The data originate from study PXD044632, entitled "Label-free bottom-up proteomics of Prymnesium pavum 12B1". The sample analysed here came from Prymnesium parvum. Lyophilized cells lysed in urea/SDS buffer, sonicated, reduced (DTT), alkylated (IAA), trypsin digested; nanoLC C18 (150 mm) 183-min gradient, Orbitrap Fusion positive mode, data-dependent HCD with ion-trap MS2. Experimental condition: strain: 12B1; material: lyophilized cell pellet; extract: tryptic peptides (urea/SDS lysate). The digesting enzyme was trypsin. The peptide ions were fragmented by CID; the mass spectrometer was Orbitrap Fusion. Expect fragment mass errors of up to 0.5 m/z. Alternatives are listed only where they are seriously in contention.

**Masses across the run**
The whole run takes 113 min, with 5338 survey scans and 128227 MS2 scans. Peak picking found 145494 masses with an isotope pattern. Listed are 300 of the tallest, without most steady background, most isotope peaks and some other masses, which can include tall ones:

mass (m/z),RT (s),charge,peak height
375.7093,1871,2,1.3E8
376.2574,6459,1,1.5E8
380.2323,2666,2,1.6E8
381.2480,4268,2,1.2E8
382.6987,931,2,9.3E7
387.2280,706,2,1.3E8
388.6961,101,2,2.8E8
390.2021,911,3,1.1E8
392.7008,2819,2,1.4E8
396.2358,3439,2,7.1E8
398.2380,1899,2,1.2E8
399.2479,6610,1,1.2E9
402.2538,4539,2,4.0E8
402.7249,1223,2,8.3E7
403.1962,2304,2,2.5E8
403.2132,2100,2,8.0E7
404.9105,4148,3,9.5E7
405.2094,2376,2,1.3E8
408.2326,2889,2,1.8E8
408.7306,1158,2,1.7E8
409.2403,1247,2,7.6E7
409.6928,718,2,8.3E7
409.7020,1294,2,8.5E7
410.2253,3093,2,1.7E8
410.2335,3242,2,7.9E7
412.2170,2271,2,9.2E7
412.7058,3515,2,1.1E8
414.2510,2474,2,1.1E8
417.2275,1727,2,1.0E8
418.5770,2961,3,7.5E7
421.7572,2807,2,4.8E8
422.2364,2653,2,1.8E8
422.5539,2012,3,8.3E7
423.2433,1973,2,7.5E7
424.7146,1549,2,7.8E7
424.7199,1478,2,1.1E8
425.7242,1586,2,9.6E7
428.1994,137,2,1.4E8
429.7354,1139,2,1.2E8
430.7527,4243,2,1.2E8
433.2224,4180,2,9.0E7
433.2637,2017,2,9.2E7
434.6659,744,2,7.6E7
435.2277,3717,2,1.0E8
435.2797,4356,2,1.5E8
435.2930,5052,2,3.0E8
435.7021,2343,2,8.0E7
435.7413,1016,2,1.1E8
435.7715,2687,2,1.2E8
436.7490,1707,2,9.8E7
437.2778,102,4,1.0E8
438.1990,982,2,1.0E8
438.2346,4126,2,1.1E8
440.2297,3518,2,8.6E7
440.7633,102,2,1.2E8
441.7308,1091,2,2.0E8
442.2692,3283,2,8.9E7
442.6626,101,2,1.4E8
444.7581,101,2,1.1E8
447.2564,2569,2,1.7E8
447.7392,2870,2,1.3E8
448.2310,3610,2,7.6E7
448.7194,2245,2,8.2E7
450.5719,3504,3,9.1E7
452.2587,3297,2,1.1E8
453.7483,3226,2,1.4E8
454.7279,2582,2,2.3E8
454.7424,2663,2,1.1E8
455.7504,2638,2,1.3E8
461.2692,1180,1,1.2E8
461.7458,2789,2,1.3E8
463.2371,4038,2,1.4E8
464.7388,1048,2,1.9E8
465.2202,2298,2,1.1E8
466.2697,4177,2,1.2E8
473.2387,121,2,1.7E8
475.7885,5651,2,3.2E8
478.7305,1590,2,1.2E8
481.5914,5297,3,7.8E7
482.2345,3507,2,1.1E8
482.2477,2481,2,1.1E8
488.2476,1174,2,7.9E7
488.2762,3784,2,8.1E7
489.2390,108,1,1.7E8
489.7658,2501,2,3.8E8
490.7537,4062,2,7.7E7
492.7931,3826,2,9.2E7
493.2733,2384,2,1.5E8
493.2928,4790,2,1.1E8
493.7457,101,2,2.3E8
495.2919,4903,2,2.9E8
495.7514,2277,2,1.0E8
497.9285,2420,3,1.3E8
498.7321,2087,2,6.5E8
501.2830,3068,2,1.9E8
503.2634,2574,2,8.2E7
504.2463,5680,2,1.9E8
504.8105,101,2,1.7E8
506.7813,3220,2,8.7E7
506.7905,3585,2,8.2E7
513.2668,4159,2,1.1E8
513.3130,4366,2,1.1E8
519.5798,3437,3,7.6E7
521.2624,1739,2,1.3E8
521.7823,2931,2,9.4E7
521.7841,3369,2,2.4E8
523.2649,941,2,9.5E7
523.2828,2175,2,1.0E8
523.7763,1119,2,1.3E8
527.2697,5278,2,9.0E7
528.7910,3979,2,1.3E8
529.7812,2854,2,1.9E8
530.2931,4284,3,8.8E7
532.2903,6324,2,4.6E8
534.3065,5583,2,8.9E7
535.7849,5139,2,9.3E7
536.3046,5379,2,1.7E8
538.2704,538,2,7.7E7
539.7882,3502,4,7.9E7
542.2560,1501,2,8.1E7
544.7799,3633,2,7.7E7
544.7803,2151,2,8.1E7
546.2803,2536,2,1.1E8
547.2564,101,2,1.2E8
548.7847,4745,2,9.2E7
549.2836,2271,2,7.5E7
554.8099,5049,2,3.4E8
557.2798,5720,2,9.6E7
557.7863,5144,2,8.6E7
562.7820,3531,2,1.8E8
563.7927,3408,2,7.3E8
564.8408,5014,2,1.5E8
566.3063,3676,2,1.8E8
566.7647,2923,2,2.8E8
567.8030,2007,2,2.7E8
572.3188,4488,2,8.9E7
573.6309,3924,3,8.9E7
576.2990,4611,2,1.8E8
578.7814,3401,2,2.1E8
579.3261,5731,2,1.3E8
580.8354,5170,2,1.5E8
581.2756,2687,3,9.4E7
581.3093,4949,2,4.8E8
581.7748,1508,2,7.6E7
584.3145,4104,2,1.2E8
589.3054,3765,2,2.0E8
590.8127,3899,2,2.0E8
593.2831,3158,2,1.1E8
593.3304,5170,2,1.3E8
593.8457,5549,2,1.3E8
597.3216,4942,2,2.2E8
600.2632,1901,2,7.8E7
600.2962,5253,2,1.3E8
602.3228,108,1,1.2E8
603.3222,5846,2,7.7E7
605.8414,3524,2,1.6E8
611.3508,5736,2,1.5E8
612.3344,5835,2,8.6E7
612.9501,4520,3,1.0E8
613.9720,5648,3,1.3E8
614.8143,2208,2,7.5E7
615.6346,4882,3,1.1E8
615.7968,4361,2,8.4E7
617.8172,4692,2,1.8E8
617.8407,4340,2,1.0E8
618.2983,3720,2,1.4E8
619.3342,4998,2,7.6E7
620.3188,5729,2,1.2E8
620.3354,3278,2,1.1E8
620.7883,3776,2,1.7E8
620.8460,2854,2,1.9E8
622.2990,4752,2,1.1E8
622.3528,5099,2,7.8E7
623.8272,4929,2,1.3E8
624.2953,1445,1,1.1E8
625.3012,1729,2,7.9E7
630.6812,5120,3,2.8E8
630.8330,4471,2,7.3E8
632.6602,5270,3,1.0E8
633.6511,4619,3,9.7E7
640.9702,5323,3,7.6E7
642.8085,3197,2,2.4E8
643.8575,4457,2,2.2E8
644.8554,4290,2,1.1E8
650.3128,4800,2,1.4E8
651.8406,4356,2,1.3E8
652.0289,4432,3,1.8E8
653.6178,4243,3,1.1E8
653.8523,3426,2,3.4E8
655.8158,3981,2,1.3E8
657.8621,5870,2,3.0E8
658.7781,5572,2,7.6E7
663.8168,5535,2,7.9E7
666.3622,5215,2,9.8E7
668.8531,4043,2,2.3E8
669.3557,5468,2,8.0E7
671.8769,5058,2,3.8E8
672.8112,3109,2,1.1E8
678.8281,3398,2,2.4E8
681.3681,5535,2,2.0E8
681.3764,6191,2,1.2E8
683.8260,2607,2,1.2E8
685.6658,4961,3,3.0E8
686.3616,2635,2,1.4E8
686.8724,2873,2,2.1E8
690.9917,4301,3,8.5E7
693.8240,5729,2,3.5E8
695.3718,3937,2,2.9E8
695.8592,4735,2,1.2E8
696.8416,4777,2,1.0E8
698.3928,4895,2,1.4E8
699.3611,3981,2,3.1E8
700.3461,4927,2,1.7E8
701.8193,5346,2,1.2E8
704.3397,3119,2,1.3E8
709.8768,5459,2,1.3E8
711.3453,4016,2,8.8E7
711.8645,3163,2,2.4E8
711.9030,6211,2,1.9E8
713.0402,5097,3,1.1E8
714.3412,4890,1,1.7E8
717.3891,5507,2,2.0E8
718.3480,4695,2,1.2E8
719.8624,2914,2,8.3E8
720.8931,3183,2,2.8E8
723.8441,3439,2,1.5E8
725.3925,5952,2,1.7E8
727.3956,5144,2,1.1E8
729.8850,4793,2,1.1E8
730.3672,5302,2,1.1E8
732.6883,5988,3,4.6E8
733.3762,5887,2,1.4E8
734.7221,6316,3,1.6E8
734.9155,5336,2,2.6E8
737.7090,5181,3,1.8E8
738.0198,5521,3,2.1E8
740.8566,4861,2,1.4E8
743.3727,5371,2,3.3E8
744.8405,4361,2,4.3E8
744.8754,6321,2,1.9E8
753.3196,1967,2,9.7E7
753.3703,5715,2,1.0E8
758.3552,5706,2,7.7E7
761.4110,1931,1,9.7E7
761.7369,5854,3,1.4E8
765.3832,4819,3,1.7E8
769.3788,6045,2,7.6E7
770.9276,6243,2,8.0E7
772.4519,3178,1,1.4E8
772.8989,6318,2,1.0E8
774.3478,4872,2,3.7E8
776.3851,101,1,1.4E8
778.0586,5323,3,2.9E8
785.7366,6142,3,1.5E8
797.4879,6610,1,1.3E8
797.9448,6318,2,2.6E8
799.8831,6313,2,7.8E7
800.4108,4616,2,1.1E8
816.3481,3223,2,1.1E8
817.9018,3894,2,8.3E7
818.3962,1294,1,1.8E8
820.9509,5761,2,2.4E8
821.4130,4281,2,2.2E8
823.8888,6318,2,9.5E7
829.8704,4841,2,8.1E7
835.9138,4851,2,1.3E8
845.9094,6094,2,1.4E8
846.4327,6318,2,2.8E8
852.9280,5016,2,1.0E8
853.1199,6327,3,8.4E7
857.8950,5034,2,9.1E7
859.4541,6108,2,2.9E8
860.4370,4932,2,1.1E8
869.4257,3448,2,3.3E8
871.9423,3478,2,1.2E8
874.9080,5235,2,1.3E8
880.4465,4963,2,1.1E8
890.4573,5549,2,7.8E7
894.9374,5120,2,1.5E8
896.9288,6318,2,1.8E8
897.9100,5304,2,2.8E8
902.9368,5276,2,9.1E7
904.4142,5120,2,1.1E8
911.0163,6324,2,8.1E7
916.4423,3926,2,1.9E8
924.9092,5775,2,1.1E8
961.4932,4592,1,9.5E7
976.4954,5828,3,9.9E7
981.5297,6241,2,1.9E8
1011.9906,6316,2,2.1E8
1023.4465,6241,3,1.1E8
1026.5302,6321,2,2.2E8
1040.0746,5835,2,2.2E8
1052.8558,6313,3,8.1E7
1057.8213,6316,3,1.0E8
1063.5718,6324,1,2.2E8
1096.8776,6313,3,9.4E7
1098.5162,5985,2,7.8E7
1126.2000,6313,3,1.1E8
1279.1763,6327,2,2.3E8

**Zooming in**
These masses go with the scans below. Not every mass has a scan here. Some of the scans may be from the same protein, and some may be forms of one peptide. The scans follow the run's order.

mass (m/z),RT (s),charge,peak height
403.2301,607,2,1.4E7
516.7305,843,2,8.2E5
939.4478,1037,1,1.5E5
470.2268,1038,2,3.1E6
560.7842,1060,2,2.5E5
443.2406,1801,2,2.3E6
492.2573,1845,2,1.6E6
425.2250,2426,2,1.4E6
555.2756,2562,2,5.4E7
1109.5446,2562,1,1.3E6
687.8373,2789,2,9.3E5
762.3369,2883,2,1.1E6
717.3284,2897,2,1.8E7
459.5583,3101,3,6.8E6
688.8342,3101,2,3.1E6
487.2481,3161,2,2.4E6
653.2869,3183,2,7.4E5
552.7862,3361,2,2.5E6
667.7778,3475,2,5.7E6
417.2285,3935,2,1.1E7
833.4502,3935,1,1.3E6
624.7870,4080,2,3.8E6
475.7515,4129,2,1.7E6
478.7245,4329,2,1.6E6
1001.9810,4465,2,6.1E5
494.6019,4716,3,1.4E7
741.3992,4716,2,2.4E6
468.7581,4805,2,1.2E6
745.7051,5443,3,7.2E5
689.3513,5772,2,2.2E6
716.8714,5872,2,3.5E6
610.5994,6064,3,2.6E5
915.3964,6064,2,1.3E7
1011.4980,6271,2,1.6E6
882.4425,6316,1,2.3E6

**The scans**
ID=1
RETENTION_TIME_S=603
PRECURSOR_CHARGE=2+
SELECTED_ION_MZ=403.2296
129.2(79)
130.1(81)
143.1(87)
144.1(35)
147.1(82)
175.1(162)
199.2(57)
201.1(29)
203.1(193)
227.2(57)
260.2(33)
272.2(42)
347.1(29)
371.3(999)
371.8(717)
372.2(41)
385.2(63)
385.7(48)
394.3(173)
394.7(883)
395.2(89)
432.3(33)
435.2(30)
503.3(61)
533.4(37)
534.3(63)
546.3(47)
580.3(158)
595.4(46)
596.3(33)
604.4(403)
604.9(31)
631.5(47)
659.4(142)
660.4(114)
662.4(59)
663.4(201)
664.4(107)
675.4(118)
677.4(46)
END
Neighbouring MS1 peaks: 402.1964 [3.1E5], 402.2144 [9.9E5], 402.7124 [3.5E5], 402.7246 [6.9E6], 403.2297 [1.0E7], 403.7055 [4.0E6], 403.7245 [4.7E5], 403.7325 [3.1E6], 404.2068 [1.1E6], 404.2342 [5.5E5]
Peptide: SIAVYPR [moderate, 80%]
Interpreted peaks: b(4) (371.3); p-H2O++ (394.7); y(1) (175.1); b(6) (631.5); y(3) (435.2); b(2) (201.1)

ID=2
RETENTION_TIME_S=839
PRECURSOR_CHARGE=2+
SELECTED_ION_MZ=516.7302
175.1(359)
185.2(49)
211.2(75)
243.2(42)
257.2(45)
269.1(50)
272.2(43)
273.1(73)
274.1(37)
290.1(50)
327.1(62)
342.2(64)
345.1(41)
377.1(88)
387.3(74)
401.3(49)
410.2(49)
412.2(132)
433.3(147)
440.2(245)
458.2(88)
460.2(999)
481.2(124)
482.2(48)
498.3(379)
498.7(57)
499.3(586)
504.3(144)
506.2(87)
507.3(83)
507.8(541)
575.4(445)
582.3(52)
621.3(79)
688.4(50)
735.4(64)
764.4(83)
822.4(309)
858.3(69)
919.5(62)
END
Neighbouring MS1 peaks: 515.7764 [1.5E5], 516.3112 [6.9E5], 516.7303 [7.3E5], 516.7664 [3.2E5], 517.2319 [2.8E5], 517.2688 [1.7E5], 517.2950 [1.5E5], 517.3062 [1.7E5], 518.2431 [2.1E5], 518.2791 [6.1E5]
Peptide: LPSNDESDR [very strong, 99%]
Interpreted peaks: y(8)++ (460.2); a(5) (499.3); p-H2O++ (507.8); y(1) (175.1); y(7) (822.4); b(4) (412.2); y(3) (377.1); y(4) (506.2); y(5) (621.3); b(2) (211.2); y(2)-NH3 (273.1); b(8) (858.3); y(6) (735.4); y(2) (290.1); y(2)-H2O (272.2)

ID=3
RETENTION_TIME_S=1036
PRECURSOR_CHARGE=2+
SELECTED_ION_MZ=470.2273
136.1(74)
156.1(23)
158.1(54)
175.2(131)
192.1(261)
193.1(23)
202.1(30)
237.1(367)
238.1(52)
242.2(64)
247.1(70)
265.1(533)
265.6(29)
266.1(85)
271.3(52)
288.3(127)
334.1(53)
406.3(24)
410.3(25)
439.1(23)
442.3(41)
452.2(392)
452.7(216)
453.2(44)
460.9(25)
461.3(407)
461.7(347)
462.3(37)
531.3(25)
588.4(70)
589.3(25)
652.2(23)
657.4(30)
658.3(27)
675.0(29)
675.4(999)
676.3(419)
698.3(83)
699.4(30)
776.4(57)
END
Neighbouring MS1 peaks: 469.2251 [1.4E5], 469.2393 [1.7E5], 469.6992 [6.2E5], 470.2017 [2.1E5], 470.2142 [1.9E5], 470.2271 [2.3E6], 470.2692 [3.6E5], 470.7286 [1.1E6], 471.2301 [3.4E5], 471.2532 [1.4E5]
Peptide: YTSGNEIR [very strong, 99%]
Interpreted peaks: y(6) (675.4); b(2) (265.1); y(6) 13C (676.3); p-H2O++ (461.3); a(2) (237.1); y(1) (175.2); y(2) (288.3); b(2)-H2O (247.1); y(5) (588.4); y(7) (776.4); y(1)-NH3 (158.1); b(3)-H2O (334.1); y(2)-NH3 (271.3); y(6)-H2O (657.4); y(5) 13C (589.3); y(4) (531.3); b(6) (652.2)

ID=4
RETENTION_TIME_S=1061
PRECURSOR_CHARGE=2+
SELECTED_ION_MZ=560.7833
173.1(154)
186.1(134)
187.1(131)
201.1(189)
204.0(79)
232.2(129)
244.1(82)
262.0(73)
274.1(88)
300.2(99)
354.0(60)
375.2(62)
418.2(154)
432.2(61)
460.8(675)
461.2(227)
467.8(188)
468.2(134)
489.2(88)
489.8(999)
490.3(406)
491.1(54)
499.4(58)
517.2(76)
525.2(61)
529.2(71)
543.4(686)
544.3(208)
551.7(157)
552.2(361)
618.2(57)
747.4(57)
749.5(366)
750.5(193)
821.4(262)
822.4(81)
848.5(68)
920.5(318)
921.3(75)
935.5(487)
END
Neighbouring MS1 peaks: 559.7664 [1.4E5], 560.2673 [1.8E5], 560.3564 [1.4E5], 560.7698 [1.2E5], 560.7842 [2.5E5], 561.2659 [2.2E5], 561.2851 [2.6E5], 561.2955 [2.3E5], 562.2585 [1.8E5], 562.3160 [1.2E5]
Peptide: TVVGQM[Oxidation]EAAAK [strong, 90%]
Interpreted peaks: y(9)++ (460.8); p-H2O++ (552.2); y(9) (920.5); y(8) (821.4); b(2) (201.1); a(2) (173.1); b(5)-NH3 (468.2); b(3) (300.2); y(5) (489.2); y(8) 13C (822.4); y(9) 13C (921.3); y(7)-NH3 (747.4); y(6)-H2O (618.2)

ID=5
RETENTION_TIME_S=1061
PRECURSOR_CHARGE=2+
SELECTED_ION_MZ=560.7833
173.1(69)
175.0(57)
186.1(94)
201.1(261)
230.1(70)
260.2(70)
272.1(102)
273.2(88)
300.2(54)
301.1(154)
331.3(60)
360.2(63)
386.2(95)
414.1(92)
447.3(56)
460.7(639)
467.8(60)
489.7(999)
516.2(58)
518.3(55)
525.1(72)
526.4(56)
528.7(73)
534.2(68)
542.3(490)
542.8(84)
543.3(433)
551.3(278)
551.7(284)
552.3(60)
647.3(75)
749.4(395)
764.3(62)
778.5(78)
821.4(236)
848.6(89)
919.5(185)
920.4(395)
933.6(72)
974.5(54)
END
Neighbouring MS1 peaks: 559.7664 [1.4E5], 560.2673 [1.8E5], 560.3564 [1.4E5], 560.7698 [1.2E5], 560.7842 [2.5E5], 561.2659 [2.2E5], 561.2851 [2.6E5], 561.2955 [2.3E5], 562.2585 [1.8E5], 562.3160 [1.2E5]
The same precursor as scan 4 and at about the same time. The peaks in common include that scan's b(2), b(3), y(8), y(9) and y(9)++.
Peptide: TVVGQM[Oxidation]EAAAK [very strong, 99%]
Interpreted peaks: y(9)++ (460.7); y(9) (920.4); p-H2O++ (551.7); b(2) (201.1); y(8) (821.4); a(3) or y(3)-NH3 (272.1); a(2) (173.1); y(4) (360.2); y(7) (764.3); b(3) (300.2); b(10) (974.5)

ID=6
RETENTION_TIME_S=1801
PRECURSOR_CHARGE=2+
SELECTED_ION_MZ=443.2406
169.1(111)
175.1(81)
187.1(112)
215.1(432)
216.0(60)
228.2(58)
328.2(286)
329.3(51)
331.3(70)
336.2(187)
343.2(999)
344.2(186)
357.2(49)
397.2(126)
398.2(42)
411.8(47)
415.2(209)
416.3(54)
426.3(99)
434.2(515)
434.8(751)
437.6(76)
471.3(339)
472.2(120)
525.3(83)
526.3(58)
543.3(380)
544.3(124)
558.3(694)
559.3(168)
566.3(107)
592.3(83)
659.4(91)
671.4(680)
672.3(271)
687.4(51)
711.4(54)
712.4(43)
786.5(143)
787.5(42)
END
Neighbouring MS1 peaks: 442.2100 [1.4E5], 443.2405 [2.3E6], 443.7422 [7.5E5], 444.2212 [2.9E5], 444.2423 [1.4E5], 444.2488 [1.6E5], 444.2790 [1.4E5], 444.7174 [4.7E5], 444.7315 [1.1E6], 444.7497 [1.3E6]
Peptide: VDLSQPAR [very strong, 99%]
Interpreted peaks: y(3) (343.2); y(5) (558.3); y(6) (671.4); p-H2O++ (434.2); b(2) (215.1); b(5) (543.3); y(4) (471.3); b(3) (328.2); y(6) 13C (672.3); b(4) (415.2); y(6)++ (336.2); y(5) 13C (559.3); y(7) (786.5); b(4)-H2O (397.2); b(5) 13C (544.3); y(4) 13C (472.2); a(2) (187.1); b(5)-H2O (525.3); y(1) (175.1); y(2)-H2O (228.2); b(7) (711.4); b(4) 13C (416.3); b(4)-H2O 13C (398.2); y(7) 13C (787.5)

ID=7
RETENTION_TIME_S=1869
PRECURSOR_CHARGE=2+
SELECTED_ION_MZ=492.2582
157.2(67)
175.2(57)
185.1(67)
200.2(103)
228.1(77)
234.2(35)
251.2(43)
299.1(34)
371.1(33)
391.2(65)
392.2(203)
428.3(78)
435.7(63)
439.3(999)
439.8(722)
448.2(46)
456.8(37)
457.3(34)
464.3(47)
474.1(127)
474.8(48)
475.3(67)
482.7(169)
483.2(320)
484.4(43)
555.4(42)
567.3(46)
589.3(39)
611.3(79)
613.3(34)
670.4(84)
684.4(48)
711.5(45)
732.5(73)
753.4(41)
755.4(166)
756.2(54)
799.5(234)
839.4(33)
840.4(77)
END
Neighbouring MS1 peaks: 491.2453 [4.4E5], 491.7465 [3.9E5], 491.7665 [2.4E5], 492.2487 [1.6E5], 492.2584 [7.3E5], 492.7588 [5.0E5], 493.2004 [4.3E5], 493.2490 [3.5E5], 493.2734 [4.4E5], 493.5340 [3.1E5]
Peptide: ALEDALHSK [very strong, 99%]
Interpreted peaks: p-H2O++ (483.2); y(7) (799.5); y(6) (670.4); b(7)-H2O (732.5); b(2) (185.1); a(2) (157.2); y(5) (555.4); y(8)++ (456.8); y(2) (234.2); b(6) (613.3); y(3) (371.1)

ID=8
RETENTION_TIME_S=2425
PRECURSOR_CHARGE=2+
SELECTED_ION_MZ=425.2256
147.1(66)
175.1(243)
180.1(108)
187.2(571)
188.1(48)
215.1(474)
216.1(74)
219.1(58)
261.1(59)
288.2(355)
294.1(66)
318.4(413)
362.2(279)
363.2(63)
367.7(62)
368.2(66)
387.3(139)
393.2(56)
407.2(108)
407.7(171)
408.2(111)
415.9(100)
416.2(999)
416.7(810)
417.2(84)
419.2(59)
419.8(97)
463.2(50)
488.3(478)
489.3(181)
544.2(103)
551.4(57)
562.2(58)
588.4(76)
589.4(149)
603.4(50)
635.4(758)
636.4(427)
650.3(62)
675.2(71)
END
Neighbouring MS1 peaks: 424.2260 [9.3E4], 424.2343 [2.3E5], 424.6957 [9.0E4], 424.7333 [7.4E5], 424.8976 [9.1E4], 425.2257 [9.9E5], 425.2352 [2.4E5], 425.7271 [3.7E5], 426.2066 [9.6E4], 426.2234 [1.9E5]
Peptide: DVM[Oxidation]TVLR [very strong, 99%]
Interpreted peaks: p-H2O++ (416.2); y(5) (635.4); a(2) (187.2); y(4) (488.3); b(2) (215.1); y(5)++ (318.4); y(2) (288.2); b(3) (362.2); y(1) (175.1); y(4) 13C (489.3); y(3) (387.3); b(5)-H2O (544.2); b(6) (675.2); b(3) 13C (363.2); y(6)++ (367.7); b(5) (562.2); b(4) (463.2)

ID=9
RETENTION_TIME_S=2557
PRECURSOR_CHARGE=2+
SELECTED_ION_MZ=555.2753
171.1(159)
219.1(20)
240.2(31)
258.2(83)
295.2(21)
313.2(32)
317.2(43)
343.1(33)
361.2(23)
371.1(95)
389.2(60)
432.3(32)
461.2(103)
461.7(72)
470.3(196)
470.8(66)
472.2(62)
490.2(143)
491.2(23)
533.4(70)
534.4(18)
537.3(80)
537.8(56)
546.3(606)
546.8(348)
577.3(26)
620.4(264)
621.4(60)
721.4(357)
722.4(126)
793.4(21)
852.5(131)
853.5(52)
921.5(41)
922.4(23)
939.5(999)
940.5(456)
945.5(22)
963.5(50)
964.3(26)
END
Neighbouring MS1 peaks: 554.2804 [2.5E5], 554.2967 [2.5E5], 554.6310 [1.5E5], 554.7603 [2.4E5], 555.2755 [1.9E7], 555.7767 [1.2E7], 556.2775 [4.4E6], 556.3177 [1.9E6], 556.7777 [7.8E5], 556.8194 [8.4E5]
Peptide: ALASM[Oxidation]ESSGLK [very strong, 98%]
Interpreted peaks: p-H2O++ (546.3); y(6) (620.4); b(5) (490.2); b(5)-H2O (472.2); y(6) 13C (621.4); b(10) (963.5); y(3) (317.2); b(4) (343.1); b(10) 13C (964.3); b(10)-H2O (945.5); b(8) (793.4)

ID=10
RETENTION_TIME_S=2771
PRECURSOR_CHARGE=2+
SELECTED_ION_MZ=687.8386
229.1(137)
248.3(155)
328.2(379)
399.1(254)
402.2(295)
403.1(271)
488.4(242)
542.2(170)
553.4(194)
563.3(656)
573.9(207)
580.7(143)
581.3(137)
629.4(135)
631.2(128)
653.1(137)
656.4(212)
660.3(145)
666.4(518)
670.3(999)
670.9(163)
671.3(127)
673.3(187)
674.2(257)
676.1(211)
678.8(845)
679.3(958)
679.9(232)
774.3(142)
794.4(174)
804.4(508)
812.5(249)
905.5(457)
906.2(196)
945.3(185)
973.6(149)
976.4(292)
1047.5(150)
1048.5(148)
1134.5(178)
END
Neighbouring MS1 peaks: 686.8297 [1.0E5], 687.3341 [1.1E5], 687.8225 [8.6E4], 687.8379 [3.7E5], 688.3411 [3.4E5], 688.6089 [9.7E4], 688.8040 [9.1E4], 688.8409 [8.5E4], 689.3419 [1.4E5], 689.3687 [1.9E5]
Peptide: VEVAATLQC[Carbamidomethyl]GGNR [very strong, 99%]
Interpreted peaks: p-H2O++ (678.8); y(5) (563.3); b(7)-H2O (666.4); y(7) (804.4); y(8) (905.5); b(3) (328.2); y(9) (976.4); y(6)-NH3 (674.2); b(4) (399.1); b(8) (812.5); a(7) (656.4); y(11)++ (573.9); b(6)-H2O (553.4); y(6)-H2O (673.3); b(8)-H2O (794.4); y(10) (1047.5); b(2) (229.1)

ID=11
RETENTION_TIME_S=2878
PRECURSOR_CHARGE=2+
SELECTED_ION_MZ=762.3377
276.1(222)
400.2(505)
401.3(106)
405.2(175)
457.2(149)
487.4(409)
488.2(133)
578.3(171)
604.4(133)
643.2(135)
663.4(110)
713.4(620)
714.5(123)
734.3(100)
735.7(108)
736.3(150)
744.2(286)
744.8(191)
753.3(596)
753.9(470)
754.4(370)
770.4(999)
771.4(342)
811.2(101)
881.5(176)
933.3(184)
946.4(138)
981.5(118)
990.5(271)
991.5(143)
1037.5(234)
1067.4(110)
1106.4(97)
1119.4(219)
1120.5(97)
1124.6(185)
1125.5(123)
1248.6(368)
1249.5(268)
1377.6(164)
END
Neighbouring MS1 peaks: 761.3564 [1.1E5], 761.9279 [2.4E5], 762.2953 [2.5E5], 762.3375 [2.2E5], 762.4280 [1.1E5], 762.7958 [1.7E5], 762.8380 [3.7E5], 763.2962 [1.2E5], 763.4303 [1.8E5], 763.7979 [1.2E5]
Peptide: FQEEGYGPESPQR [very strong, 99%]
Interpreted peaks: y(7) (770.4); y(6) (713.4); p-H2O++ (753.3); y(3) (400.2); y(4) (487.4); y(11) (1248.6); y(7) 13C (771.4); y(9) (990.5); y(11) 13C (1249.5); b(9) (1037.5); b(2) (276.1); y(10) (1119.4); b(10) (1124.6); y(8) (933.3); b(3) (405.2); b(6)-H2O (736.3); y(9) 13C (991.5); y(4) 13C (488.2); b(10) 13C (1125.5); y(6) 13C (714.5); y(3) 13C (401.3); b(7) (811.2); b(10)-H2O (1106.4); y(10) 13C (1120.5)

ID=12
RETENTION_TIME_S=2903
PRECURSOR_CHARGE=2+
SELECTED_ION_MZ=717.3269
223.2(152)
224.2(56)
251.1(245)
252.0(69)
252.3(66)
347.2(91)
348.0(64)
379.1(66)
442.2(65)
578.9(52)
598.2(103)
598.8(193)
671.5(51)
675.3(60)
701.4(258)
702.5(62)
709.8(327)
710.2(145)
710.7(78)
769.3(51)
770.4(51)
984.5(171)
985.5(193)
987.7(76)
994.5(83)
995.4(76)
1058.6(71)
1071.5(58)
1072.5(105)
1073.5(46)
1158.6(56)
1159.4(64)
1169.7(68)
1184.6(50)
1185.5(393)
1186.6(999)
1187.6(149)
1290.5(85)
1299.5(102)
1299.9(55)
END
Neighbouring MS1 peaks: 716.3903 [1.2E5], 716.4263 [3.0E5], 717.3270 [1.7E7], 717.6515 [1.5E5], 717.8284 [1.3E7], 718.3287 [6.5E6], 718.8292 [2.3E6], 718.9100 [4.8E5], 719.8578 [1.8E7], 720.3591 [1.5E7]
Peptide: unidentified

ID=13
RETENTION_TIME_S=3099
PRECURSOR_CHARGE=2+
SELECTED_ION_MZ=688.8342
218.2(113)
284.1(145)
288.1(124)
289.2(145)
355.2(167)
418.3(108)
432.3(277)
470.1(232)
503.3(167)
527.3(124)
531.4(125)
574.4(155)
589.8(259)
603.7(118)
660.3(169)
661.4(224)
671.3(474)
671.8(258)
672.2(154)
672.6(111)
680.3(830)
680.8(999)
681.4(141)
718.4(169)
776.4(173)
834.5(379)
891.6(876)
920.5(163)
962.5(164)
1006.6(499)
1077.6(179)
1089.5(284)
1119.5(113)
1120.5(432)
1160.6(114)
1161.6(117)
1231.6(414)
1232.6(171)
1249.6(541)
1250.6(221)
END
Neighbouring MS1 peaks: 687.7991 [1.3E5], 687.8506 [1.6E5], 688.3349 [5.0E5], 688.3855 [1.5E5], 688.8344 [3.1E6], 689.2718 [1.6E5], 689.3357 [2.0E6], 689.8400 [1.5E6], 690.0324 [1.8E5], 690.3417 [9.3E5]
Peptide: KEGTWDEIEAAK [strong, 90%]
Interpreted peaks: p-H2O++ (680.3); y(11)-NH3 (1231.6); y(11)-NH3 13C (1232.6); y(6) (660.3); a(5) (574.4); y(3) (289.2); y(5) (531.4); y(10) (1119.5); y(2) (218.2); y(4) (418.3)

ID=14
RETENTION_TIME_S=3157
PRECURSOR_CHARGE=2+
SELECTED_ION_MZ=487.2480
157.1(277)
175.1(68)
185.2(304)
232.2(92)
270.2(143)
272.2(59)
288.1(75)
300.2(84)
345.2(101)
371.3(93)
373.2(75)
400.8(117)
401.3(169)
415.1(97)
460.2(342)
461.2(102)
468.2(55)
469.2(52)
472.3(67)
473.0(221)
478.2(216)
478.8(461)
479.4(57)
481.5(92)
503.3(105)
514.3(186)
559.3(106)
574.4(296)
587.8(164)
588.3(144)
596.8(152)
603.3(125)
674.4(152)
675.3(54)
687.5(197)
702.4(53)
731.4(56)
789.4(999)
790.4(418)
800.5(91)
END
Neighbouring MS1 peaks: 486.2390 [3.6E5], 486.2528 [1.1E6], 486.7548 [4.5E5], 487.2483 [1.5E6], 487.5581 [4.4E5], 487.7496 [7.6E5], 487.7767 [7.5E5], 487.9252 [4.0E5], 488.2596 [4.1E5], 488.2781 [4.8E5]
Peptide: AIDDVDLGR [very strong, 99%]
Interpreted peaks: y(7) (789.4); y(7) 13C (790.4); y(4) (460.2); b(2) (185.2); a(2) or y(1)-H2O (157.1); p-H2O++ (478.2); b(5) (514.3); y(6) (674.4); y(5) (559.3); y(4) 13C (461.2); y(3) (345.2); b(4) (415.1); y(2) (232.2); b(3) (300.2); y(1) (175.1); a(3) (272.2); y(6) 13C (675.3)

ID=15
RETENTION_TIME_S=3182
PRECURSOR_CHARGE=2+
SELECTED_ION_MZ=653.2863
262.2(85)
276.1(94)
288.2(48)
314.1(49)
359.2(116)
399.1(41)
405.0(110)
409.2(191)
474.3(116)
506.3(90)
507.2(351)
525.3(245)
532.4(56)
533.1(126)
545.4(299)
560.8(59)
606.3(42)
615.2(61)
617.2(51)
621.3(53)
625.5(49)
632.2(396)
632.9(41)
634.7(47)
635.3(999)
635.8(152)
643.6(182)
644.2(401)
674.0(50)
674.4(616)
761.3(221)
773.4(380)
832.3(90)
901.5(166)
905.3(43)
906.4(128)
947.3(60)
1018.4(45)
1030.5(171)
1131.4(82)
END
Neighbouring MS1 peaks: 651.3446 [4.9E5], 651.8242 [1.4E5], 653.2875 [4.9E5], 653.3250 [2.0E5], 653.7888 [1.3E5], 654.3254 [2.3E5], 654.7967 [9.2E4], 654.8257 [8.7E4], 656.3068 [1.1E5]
Peptide: DC[Carbamidomethyl]EQVEADALR [very strong, 99%]
Interpreted peaks: y(6) (674.4); p-H2O++ (644.2); b(5) (632.2); y(7) (773.4); y(5) (545.4); b(6) (761.3); y(9) (1030.5); y(8) (901.5); b(4) (533.1); y(4) (474.3); y(3) (359.2); b(3) (405.0); b(2) (276.1); b(7) (832.3); b(10) (1131.4); b(5)-NH3 (615.2); b(8) (947.3); y(2) (288.2); b(9) (1018.4)

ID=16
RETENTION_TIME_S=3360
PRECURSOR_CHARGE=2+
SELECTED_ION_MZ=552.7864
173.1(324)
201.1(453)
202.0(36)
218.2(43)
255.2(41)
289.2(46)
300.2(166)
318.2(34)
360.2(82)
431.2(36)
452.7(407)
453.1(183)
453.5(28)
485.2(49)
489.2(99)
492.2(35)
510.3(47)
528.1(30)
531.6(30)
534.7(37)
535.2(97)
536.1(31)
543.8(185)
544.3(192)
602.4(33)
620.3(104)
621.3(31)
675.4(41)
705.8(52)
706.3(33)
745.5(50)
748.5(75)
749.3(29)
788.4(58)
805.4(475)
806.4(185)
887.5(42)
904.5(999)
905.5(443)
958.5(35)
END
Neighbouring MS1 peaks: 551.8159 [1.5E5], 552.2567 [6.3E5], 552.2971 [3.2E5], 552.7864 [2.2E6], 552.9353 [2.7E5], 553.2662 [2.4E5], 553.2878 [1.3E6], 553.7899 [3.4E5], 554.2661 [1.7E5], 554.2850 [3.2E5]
Compared with scan 4, the neutral mass is about 15.99 Da lighter. Recurring here: that scan's b(2), b(3) and y(5). Shifted by that mass, divided by the ion's charge: scan 4's y(8) to 805.4, y(9) to 904.5, y(9)++ to 452.7.
Peptide: TVVGQMEAAAK [very strong, 99%]
Interpreted peaks: y(9) (904.5); y(8) (805.4); b(2) (201.1); y(9) 13C (905.5); y(9)++ (452.7); a(2) (173.1); p-H2O++ (543.8); y(8) 13C (806.4); b(3) (300.2); y(6) (620.3); y(5) (489.2); y(4) (360.2); y(7) (748.5); b(5) (485.2); y(3) (289.2); y(2) (218.2); b(10) (958.5); y(6)-H2O (602.4); y(6) 13C (621.3); y(7) 13C (749.3)

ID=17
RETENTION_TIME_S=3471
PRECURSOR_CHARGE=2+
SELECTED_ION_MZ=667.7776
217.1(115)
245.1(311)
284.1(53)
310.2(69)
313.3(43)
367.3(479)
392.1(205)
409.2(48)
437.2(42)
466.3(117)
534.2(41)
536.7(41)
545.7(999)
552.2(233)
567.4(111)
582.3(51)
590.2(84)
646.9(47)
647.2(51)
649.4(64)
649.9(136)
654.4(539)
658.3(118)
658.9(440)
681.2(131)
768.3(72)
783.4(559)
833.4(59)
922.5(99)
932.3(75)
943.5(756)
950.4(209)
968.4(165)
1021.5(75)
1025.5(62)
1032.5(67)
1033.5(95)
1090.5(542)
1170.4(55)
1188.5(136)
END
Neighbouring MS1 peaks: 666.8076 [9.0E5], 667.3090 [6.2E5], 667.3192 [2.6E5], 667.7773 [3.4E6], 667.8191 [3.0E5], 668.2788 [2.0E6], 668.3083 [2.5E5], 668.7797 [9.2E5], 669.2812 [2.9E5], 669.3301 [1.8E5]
Peptide: DEFC[Carbamidomethyl]ESTVGYK [very strong, 99%]
Interpreted peaks: y(9)++ (545.7); y(8) (943.5); y(7) (783.4); y(9) (1090.5); y(6) (654.4); y(3) (367.3); p-H2O++ (658.9); b(2) (245.1); b(4) (552.2); b(8)-H2O (950.4); b(3) (392.1); b(8) (968.4); b(10) (1188.5); b(5) (681.2); y(4) (466.3); a(2) (217.1); y(5) (567.4); b(6) (768.3); y(2) (310.2); b(9) (1025.5); b(10)-H2O (1170.4); y(5)++ (284.1); b(4)-H2O (534.2)

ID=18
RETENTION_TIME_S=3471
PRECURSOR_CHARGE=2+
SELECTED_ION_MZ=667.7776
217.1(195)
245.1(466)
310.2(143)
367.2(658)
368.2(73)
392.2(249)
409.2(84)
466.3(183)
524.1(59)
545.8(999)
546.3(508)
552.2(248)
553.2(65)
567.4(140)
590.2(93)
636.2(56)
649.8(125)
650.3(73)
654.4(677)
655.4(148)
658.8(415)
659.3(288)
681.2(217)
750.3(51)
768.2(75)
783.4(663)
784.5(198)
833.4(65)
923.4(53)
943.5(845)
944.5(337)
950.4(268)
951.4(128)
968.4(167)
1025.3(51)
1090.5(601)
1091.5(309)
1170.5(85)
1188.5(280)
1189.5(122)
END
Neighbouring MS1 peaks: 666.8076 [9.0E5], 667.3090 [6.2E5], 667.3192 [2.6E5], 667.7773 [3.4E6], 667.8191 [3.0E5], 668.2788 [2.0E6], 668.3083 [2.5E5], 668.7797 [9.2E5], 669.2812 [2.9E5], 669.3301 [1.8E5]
The same precursor as scan 17 and at about the same time. Shared peaks include that scan's y(3), y(4), y(5), y(6), y(7), y(8), y(9) and y(9)++.
Peptide: DEFC[Carbamidomethyl]ESTVGYK [very strong, 99%]
Interpreted peaks: y(9)++ (545.8); y(8) (943.5); y(6) (654.4); y(7) (783.4); y(3) (367.2); y(9) (1090.5); b(2) (245.1); p-H2O++ (658.8); y(8) 13C (944.5); y(9) 13C (1091.5); b(10) (1188.5); b(8)-H2O (950.4); b(3) (392.2); b(4) (552.2); b(5) (681.2); y(7) 13C (784.5); a(2) (217.1); y(4) (466.3); b(8) (968.4); y(6) 13C (655.4); y(2) (310.2); y(5) (567.4); b(8)-H2O 13C (951.4); b(10) 13C (1189.5); b(10)-H2O (1170.5); b(6) (768.2); y(3) 13C (368.2); b(4) 13C (553.2); a(4) (524.1); y(6)-H2O (636.2); b(9) (1025.3); b(6)-H2O (750.3)

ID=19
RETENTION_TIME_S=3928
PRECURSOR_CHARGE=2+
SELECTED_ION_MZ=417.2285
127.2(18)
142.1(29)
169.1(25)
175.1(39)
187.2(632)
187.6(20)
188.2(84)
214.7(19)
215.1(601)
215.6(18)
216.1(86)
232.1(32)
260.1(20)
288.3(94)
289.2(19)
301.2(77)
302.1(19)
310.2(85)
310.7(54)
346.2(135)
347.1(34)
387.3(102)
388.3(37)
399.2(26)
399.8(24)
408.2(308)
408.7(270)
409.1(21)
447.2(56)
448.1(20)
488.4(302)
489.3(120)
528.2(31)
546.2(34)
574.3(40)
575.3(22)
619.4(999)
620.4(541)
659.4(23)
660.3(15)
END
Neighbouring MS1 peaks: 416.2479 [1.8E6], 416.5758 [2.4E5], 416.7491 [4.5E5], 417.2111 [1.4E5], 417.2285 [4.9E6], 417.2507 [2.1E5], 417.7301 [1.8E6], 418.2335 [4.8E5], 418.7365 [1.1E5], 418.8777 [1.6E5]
Compared with scan 8, this peptide measures about 15.99 Da lighter. Shared peaks include that scan's b(2), y(1), y(2), y(3) and y(4). Shifted by that mass: scan 8's b(3) to 346.2, b(4) to 447.2, b(5) to 546.2, b(6) to 659.4, y(5) to 619.4.
Peptide: DVMTVLR [very strong, 99%]
Interpreted peaks: y(5) (619.4); a(2) (187.2); b(2) (215.1); y(5) 13C (620.4); p-H2O++ (408.2); y(4) (488.4); b(3) (346.2); y(4) 13C (489.3); y(3) (387.3); y(2) (288.3); y(5)++ (310.2); b(4) (447.2); y(1) (175.1); y(3) 13C (388.3); b(5) (546.2); b(5)-H2O (528.2); b(6) (659.4); b(4) 13C (448.1)

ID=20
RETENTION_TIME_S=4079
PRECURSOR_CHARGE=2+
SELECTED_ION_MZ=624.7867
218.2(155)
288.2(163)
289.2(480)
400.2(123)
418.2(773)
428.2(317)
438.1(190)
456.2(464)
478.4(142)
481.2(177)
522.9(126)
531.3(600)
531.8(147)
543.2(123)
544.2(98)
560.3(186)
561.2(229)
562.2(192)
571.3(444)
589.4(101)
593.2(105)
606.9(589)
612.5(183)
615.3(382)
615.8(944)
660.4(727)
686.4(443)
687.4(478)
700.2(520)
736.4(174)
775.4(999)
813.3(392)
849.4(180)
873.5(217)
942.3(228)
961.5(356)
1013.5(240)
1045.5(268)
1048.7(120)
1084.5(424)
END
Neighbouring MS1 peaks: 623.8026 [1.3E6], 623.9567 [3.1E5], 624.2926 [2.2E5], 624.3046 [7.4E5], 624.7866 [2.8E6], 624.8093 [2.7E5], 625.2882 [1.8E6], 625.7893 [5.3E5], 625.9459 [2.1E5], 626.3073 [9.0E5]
Compared with scan 13, the neutral mass is about 128.10 Da lighter. The peaks in common include that scan's y(2), y(3), y(4), y(5) and y(6).
Peptide: EGTWDEIEAAK [very strong, 99%]
Interpreted peaks: y(7) (775.4); p-H2O++ (615.8); y(4) (418.2); y(6) (660.4); y(5) (531.3); y(3) (289.2); b(4)-H2O (456.2); b(5)-H2O (571.3); b(10)-H2O (1084.5); b(7)-H2O (813.3); y(8) (961.5); y(9)-NH3 (1045.5); b(9)-H2O (1013.5); a(5) (561.2); b(8)-H2O (942.3); y(10)++ (560.3); y(8)++ (481.2); b(3) (288.2); y(2) (218.2); y(9)++ (531.8); y(9)-H2O++ (522.9); y(4)-H2O (400.2)

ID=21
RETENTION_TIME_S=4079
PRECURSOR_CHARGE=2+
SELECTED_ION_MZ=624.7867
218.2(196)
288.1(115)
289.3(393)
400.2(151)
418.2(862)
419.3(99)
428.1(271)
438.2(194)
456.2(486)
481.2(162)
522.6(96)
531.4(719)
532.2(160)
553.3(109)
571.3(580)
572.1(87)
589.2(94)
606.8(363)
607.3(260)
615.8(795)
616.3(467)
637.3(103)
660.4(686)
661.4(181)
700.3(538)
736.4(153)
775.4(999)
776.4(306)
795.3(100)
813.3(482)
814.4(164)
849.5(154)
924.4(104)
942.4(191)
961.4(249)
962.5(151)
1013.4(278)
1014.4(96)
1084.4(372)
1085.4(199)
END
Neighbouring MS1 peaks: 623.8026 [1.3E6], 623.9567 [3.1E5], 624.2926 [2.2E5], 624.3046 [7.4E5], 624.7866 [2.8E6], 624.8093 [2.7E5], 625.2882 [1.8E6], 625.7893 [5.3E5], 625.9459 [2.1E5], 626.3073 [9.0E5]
The same precursor as scan 20 and at about the same time. Recurring here: that scan's y(2), y(3), y(4), y(5), y(6), y(7), y(8) and y(8)++.
Peptide: EGTWDEIEAAK [very strong, 99%]
Interpreted peaks: y(7) (775.4); y(4) (418.2); p-H2O++ (615.8); y(5) (531.4); y(6) (660.4); b(5)-H2O (571.3); b(6)-H2O (700.3); b(4)-H2O (456.2); y(3) (289.3); b(10)-H2O (1084.4); y(7) 13C (776.4); b(9)-H2O (1013.4); y(8) (961.4); b(10)-H2O 13C (1085.4); y(2) (218.2); b(8)-H2O (942.4); y(6) 13C (661.4); y(8)++ (481.2); y(8) 13C (962.5); y(4)-H2O (400.2); b(3) (288.1); y(4) 13C (419.3); b(9)-H2O 13C (1014.4); b(5) (589.2); b(5)-H2O 13C (572.1)

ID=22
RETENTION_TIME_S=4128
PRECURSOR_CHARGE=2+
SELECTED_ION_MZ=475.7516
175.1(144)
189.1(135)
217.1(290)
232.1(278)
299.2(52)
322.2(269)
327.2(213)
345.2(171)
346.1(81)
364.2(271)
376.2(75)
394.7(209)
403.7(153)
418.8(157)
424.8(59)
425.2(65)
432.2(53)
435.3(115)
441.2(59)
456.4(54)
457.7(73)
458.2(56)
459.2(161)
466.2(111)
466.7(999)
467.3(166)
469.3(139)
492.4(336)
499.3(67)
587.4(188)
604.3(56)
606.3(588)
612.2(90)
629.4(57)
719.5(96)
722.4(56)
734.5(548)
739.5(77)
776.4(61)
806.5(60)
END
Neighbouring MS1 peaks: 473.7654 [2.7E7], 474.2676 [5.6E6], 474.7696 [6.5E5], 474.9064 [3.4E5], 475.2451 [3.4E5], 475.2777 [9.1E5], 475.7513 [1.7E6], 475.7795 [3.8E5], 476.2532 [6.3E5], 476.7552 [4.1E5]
Peptide: SGSLNGLFR [very strong, 99%]
Interpreted peaks: p-H2O++ (466.7); y(5) (606.3); y(4) (492.4); b(3) (232.1); y(2) (322.2); b(4)-H2O (327.2); y(7)-H2O++ (394.7); b(4) (345.2); b(5) (459.2); y(7)++ (403.7); y(1) (175.1); y(3) (435.3); y(6) (719.5); b(7)-NH3 (612.2); b(6)-NH3 (499.3); b(8) (776.4); y(7) (806.5); b(5)-H2O (441.2); b(7) (629.4); y(8)++ (432.2)

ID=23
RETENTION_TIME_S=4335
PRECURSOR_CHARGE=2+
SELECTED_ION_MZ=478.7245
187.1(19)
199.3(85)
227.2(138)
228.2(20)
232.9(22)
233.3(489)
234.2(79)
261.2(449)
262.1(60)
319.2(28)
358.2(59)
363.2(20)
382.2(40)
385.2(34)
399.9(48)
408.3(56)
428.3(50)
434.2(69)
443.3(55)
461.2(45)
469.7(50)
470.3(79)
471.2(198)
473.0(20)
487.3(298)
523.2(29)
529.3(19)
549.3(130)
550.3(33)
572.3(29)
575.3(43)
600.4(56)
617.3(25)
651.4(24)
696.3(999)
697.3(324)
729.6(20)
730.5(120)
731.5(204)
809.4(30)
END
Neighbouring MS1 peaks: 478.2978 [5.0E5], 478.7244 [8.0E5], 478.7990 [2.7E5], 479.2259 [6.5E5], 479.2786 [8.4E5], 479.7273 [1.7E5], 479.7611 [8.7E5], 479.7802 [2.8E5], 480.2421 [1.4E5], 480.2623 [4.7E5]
Peptide: FLFDDGSR [very strong, 99%]
Interpreted peaks: y(6) (696.3); a(2) (233.3); b(2) (261.2); y(6) 13C (697.3); y(5) (549.3); y(4) (434.2); y(2) (262.1); b(3) (408.3); p-H2O++ (469.7); y(5) 13C (550.3); y(7) (809.4); b(4) (523.2); y(3) (319.2)

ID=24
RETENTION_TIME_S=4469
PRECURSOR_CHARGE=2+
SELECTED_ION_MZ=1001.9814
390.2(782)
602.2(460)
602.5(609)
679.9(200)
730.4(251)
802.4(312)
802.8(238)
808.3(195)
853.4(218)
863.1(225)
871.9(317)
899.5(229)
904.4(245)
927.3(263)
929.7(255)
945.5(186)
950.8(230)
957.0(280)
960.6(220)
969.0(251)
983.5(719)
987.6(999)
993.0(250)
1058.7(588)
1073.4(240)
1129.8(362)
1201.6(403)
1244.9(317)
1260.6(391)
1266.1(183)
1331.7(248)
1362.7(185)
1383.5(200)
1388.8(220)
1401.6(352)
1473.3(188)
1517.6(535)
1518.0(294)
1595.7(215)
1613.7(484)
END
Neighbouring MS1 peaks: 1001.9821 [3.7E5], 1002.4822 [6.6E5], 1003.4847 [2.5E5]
Peptide: ADEAVEGSDAAGGATVLVTGGR [very strong, 99%]
Interpreted peaks: y(11) (987.6); y(4) (390.2); y(6) (602.5); y(12) (1058.7); y(17) (1517.6); b(18) (1613.7); b(14) (1201.6); y(13) (1129.8); b(16) (1401.6); y(14) (1244.9); y(8) (802.4); b(10)-H2O (927.3); p-H2O++ (993.0); y(15) (1331.7); b(12) (1073.4); y(16) (1388.8); b(18)-H2O (1595.7); b(16)-H2O (1383.5); b(10) (945.5)

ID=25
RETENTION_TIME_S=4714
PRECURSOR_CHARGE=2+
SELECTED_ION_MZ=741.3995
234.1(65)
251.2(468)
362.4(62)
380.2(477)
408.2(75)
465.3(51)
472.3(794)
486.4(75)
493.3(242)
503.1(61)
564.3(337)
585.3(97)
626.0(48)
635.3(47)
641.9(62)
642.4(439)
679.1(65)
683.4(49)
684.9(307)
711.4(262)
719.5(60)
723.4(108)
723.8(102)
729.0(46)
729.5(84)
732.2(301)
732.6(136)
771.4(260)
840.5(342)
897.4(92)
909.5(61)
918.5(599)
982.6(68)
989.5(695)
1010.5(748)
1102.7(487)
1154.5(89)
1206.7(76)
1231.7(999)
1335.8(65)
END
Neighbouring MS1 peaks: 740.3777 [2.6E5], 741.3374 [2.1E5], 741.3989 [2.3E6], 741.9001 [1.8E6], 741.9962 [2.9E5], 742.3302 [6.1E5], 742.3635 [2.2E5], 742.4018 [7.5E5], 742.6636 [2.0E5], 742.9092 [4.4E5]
Peptide: IHEIAFEGLPVEK [very strong, 99%]
Interpreted peaks: y(11) (1231.7); y(4) (472.3); b(9) (1010.5); y(9) (989.5); y(8) (918.5); y(10) (1102.7); b(3) (380.2); b(2) (251.2); y(6) (642.4); b(7) (840.5); b(5) (564.3); y(12)++ (684.9); p-H2O++ (732.2); b(6) (711.4); y(7) (771.4); b(4) (493.3); y(5) (585.3); b(8) (897.4); b(11) (1206.7); y(9)-H2O++ (486.4); a(9) (982.6); b(2)-NH3 (234.1); b(12) (1335.8); b(3)-H2O (362.4); a(4) (465.3); a(6) (683.4)

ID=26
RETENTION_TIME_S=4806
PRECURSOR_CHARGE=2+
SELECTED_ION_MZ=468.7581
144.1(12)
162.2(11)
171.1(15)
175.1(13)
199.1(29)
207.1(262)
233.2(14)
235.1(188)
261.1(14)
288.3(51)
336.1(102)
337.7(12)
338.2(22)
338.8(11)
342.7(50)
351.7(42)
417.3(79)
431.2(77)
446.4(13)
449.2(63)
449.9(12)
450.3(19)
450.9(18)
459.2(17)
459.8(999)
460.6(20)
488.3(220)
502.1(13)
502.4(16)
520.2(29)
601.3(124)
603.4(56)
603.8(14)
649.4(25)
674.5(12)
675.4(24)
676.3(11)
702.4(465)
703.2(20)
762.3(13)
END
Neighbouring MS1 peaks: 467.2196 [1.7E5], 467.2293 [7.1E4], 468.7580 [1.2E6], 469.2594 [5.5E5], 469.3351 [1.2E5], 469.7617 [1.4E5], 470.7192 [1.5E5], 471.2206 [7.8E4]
Peptide: SFTLAELR [very strong, 99%]
Interpreted peaks: p-H2O++ (459.8); y(6) (702.4); a(2) (207.1); y(4) (488.3); b(2) (235.1); y(5) (601.3); b(3) (336.1); y(3) (417.3); b(4)-H2O (431.2); b(4) (449.2); y(2) (288.3); y(6)-H2O++ (342.7); y(6)++ (351.7); b(5) (520.2); b(6) (649.4)

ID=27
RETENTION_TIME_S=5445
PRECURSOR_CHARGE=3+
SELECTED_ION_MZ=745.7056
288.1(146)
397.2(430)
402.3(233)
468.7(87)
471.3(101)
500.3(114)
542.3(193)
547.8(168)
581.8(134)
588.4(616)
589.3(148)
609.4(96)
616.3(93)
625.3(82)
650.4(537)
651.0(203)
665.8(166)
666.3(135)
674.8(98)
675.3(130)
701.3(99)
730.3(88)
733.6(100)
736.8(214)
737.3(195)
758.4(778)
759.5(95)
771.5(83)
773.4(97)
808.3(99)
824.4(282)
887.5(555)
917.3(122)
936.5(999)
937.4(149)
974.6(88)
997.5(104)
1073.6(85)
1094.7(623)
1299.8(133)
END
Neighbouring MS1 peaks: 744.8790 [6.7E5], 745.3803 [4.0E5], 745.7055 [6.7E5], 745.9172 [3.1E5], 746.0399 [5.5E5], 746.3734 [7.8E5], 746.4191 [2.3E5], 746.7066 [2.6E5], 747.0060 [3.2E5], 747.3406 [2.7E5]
Peptide: ATDVAHNVQPESVEGIWNLR [very strong, 99%]
Interpreted peaks: b(9) (936.5); y(6) (758.4); y(4) (588.4); y(7) (887.5); y(11)++ (650.4); b(16)++ (824.4); y(3) (402.3); b(13)-H2O++ (665.8); b(9) 13C (937.4); y(4) 13C (589.3); b(3) or y(2) (288.1); b(11)++ (581.8); y(11) (1299.8); b(13)++ (675.3); b(17)++ (917.3); b(8) (808.3); y(5) (701.3); y(6) 13C (759.5); b(12)-H2O++ (616.3); b(18)++ or y(17)++ (974.6); y(9) (1073.6); b(12)++ (625.3)

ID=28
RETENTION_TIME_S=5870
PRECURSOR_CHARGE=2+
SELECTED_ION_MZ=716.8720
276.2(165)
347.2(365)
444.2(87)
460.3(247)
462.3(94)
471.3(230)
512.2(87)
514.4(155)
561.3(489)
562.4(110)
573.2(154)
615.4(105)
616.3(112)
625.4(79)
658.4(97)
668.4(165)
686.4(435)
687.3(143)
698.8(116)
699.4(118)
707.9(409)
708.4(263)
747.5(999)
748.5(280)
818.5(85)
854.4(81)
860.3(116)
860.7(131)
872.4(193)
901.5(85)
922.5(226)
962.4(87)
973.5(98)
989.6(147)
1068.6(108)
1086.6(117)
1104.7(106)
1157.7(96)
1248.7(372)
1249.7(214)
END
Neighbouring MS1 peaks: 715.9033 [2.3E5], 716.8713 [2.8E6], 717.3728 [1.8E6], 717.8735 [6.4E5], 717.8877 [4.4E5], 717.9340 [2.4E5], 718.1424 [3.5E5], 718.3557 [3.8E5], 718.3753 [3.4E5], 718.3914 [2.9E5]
Peptide: AIGSDEIWTLATR [very strong, 99%]
Interpreted peaks: y(6) (747.5); y(5) (561.3); b(7) (686.4); p-H2O++ (707.9); y(11) (1248.7); y(3) (347.2); y(6) 13C (748.5); y(4) (460.3); y(11) 13C (1249.7); b(8) (872.4); y(2) (276.2); b(7)-H2O (668.4); b(6) (573.2); y(8) (989.6); b(7) 13C (687.3); b(10) (1086.6); y(5) 13C (562.4); b(10)-H2O (1068.6); y(9) (1104.7); b(9) (973.5); a(7) (658.4); b(11) (1157.7); b(5) (444.2); b(8)-H2O (854.4)

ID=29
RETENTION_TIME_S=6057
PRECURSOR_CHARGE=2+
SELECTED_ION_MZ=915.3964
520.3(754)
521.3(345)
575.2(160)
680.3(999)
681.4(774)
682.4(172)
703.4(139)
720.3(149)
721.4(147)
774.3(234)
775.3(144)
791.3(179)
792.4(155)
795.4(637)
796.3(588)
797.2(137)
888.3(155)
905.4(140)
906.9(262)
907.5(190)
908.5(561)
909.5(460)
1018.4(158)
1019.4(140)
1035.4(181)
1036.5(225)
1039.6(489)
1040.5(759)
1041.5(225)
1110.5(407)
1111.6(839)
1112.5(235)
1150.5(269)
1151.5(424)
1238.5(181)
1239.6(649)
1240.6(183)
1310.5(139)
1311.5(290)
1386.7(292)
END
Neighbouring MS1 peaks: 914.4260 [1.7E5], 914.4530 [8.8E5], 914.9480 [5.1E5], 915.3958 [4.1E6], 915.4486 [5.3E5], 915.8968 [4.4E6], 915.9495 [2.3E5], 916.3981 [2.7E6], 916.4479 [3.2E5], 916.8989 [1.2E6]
Peptide: SNGDAFQAMLDC[Carbamidomethyl]PTFR [strong, 90%]
Interpreted peaks: y(5) (680.3); y(4) (520.3); y(6) (795.4); y(7) (908.5); y(8) (1039.6); y(9) (1110.5); y(4) 13C (521.3); b(11) (1150.5); b(8)-NH3 (774.3); b(10) (1035.4); y(10) (1238.5); b(8) (791.3); b(6)-NH3 (575.2); b(10)-NH3 (1018.4); b(7) (720.3); b(8)-NH3 13C (775.3); b(9)-NH3 (905.4); b(7)-NH3 (703.4); b(12) (1310.5)

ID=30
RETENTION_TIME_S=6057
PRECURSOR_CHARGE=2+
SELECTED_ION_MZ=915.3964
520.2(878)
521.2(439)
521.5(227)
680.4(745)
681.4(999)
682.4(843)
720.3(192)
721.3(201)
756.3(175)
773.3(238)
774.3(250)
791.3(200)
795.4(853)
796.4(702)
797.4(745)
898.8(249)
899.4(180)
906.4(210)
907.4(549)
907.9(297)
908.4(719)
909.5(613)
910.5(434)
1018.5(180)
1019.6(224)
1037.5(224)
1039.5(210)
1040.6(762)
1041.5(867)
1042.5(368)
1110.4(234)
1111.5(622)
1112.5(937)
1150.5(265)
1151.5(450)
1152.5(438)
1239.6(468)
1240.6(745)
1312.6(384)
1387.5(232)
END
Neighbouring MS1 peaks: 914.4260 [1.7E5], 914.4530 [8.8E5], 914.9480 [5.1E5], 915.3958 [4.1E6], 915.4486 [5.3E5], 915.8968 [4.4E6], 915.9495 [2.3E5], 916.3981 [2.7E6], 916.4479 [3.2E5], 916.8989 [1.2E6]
The same precursor as scan 29 and at about the same time. The peaks in common include scan 29's b(8), b(11), y(4), y(5), y(6), y(7), y(8) and y(9).
Peptide: SNGDAFQAMLDC[Carbamidomethyl]PTFR [strong, 90%]
Interpreted peaks: y(4) (520.2); y(6) (795.4); y(5) (680.4); y(7) (908.4); b(11) (1150.5); b(8)-NH3 (774.3); b(8)-H2O (773.3); y(9) (1110.4); y(8) (1039.5); p-H2O++ (906.4); b(8) (791.3); b(7) (720.3); b(10)-NH3 (1018.5)

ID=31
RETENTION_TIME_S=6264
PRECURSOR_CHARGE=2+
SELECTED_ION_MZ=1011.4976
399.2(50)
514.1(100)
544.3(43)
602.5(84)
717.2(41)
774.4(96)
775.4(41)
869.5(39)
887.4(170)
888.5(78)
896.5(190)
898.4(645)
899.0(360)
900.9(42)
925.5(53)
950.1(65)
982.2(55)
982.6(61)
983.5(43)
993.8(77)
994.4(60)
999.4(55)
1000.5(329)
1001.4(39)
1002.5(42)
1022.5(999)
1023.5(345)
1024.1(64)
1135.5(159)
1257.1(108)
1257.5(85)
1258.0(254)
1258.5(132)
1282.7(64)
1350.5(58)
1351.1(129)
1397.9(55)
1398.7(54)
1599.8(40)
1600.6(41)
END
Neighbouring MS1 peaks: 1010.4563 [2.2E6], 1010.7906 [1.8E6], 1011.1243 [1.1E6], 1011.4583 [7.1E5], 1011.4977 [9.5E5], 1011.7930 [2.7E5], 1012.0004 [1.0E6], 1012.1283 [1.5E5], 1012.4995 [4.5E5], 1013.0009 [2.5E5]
Peptide: LLPVSDDFLPYC[Carbamidomethyl]EQVAR [very strong, 99%]
Interpreted peaks: y(8) (1022.5); y(15)++ (898.4); y(8) 13C (1023.5); b(9) (1000.5); b(8) (887.4); y(9) (1135.5); y(5) (602.5); b(8) 13C (888.5); y(10) (1282.7); b(9)-H2O (982.6); y(11) (1397.9); y(11) 13C (1398.7); y(7) (925.5); b(9)-H2O 13C (983.5); p-H2O++ (1002.5); y(13) 13C (1600.6); y(13) (1599.8); b(9) 13C (1001.4); b(8)-H2O (869.5)

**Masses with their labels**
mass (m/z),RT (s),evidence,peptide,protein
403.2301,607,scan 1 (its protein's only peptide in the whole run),SIAVYPR (uncertain),"EF-hand domain-containing protein (A0AB34JP40), if the peptide is right (rests on one peptide)"
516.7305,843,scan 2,LPSNDESDR,threonine--tRNA ligase (A0AB34K016)
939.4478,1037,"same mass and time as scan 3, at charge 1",YTSGNEIR,Folate receptor-like domain-containing protein (A0AB34JUC2)
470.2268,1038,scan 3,YTSGNEIR,Folate receptor-like domain-containing protein (A0AB34JUC2)
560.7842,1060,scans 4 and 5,TVVGQM[Oxidation]EAAAK,threonine--tRNA ligase (A0AB34K016)
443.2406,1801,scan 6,VDLSQPAR,"phosphoglucomutase (alpha-D-glucose-1,6-bisphosphate-dependent) (A0AB34JVD1)"
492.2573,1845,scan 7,ALEDALHSK,threonine--tRNA ligase (A0AB34K016)
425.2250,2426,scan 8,DVM[Oxidation]TVLR,Glycerol-3-phosphate dehydrogenase [NAD(+)] (A0AB34J9N5)
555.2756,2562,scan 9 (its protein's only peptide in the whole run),ALASM[Oxidation]ESSGLK,non-specific serine/threonine protein kinase (A0AB34JPE8) (rests on one peptide)
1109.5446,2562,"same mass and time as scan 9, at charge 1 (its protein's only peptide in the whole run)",ALASM[Oxidation]ESSGLK,non-specific serine/threonine protein kinase (A0AB34JPE8) (rests on one peptide)
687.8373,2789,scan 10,VEVAATLQC[Carbamidomethyl]GGNR,Sulfite oxidase (A0AB34K7F5)
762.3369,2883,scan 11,FQEEGYGPESPQR,"phosphoglucomutase (alpha-D-glucose-1,6-bisphosphate-dependent) (A0AB34JVD1)"
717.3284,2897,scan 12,unlabelled,-
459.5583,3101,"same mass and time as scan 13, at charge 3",KEGTWDEIEAAK,Glycerol-3-phosphate dehydrogenase [NAD(+)] (A0AB34J9N5)
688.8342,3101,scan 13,KEGTWDEIEAAK,Glycerol-3-phosphate dehydrogenase [NAD(+)] (A0AB34J9N5)
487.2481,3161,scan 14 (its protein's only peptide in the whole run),AIDDVDLGR,Uncharacterized protein (A0AB34ICR4) (rests on one peptide)
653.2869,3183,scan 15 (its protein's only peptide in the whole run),DC[Carbamidomethyl]EQVEADALR,COX assembly mitochondrial protein (A0AB34K8K9) (rests on one peptide)
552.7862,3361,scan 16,TVVGQMEAAAK,threonine--tRNA ligase (A0AB34K016)
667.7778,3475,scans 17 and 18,DEFC[Carbamidomethyl]ESTVGYK,Glycerol-3-phosphate dehydrogenase [NAD(+)] (A0AB34J9N5)
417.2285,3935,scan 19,DVMTVLR,Glycerol-3-phosphate dehydrogenase [NAD(+)] (A0AB34J9N5)
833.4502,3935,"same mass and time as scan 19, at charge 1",DVMTVLR,Glycerol-3-phosphate dehydrogenase [NAD(+)] (A0AB34J9N5)
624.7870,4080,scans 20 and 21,EGTWDEIEAAK,Glycerol-3-phosphate dehydrogenase [NAD(+)] (A0AB34J9N5)
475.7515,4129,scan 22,SGSLNGLFR,threonine--tRNA ligase (A0AB34K016)
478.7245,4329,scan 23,FLFDDGSR,"phosphoglucomutase (alpha-D-glucose-1,6-bisphosphate-dependent) (A0AB34JVD1)"
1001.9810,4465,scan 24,ADEAVEGSDAAGGATVLVTGGR,GDP-L-fucose synthase (A0AB34IXA7)
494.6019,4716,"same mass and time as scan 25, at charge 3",IHEIAFEGLPVEK,Glycerol-3-phosphate dehydrogenase [NAD(+)] (A0AB34J9N5)
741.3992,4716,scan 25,IHEIAFEGLPVEK,Glycerol-3-phosphate dehydrogenase [NAD(+)] (A0AB34J9N5)
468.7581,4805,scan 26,SFTLAELR,Sulfite oxidase (A0AB34K7F5)
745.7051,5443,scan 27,ATDVAHNVQPESVEGIWNLR,Sulfite oxidase (A0AB34K7F5)
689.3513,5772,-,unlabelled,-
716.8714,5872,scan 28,AIGSDEIWTLATR,threonine--tRNA ligase (A0AB34K016)
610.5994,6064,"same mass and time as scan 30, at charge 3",SNGDAFQAMLDC[Carbamidomethyl]PTFR,Glycerol-3-phosphate dehydrogenase [NAD(+)] (A0AB34J9N5)
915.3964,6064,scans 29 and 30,SNGDAFQAMLDC[Carbamidomethyl]PTFR,Glycerol-3-phosphate dehydrogenase [NAD(+)] (A0AB34J9N5)
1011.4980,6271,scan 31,LLPVSDDFLPYC[Carbamidomethyl]EQVAR,threonine--tRNA ligase (A0AB34K016)
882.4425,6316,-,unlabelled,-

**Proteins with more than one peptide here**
- Scans 2, 4, 5, 7, 16, 22, 28 and 31: 6 peptides of threonine--tRNA ligase (AB1Y20_015389, A0AB34K016). These scans cover residues 70-78, 384-392, 444-465, 561-577 and 644-654 of its 668 residues.
- Scans 6, 11 and 23: 3 peptides of phosphoglucomutase (alpha-D-glucose-1,6-bisphosphate-dependent) (AB1Y20_019771, A0AB34JVD1). These scans cover residues 260-267, 571-583 and 614-621 of its 686 residues.
- Scans 8, 13, 17, 18, 19, 20, 21, 25, 29 and 30: 6 peptides of Glycerol-3-phosphate dehydrogenase [NAD(+)] (AB1Y20_003030, A0AB34J9N5). These scans cover residues 183-193, 196-211, 303-314, 328-334 and 348-360 of its 364 residues.
- Scans 10, 26 and 27: 3 peptides of Sulfite oxidase (AB1Y20_000281, A0AB34K7F5). These scans cover residues 257-264, 269-281 and 525-544 of its 562 residues.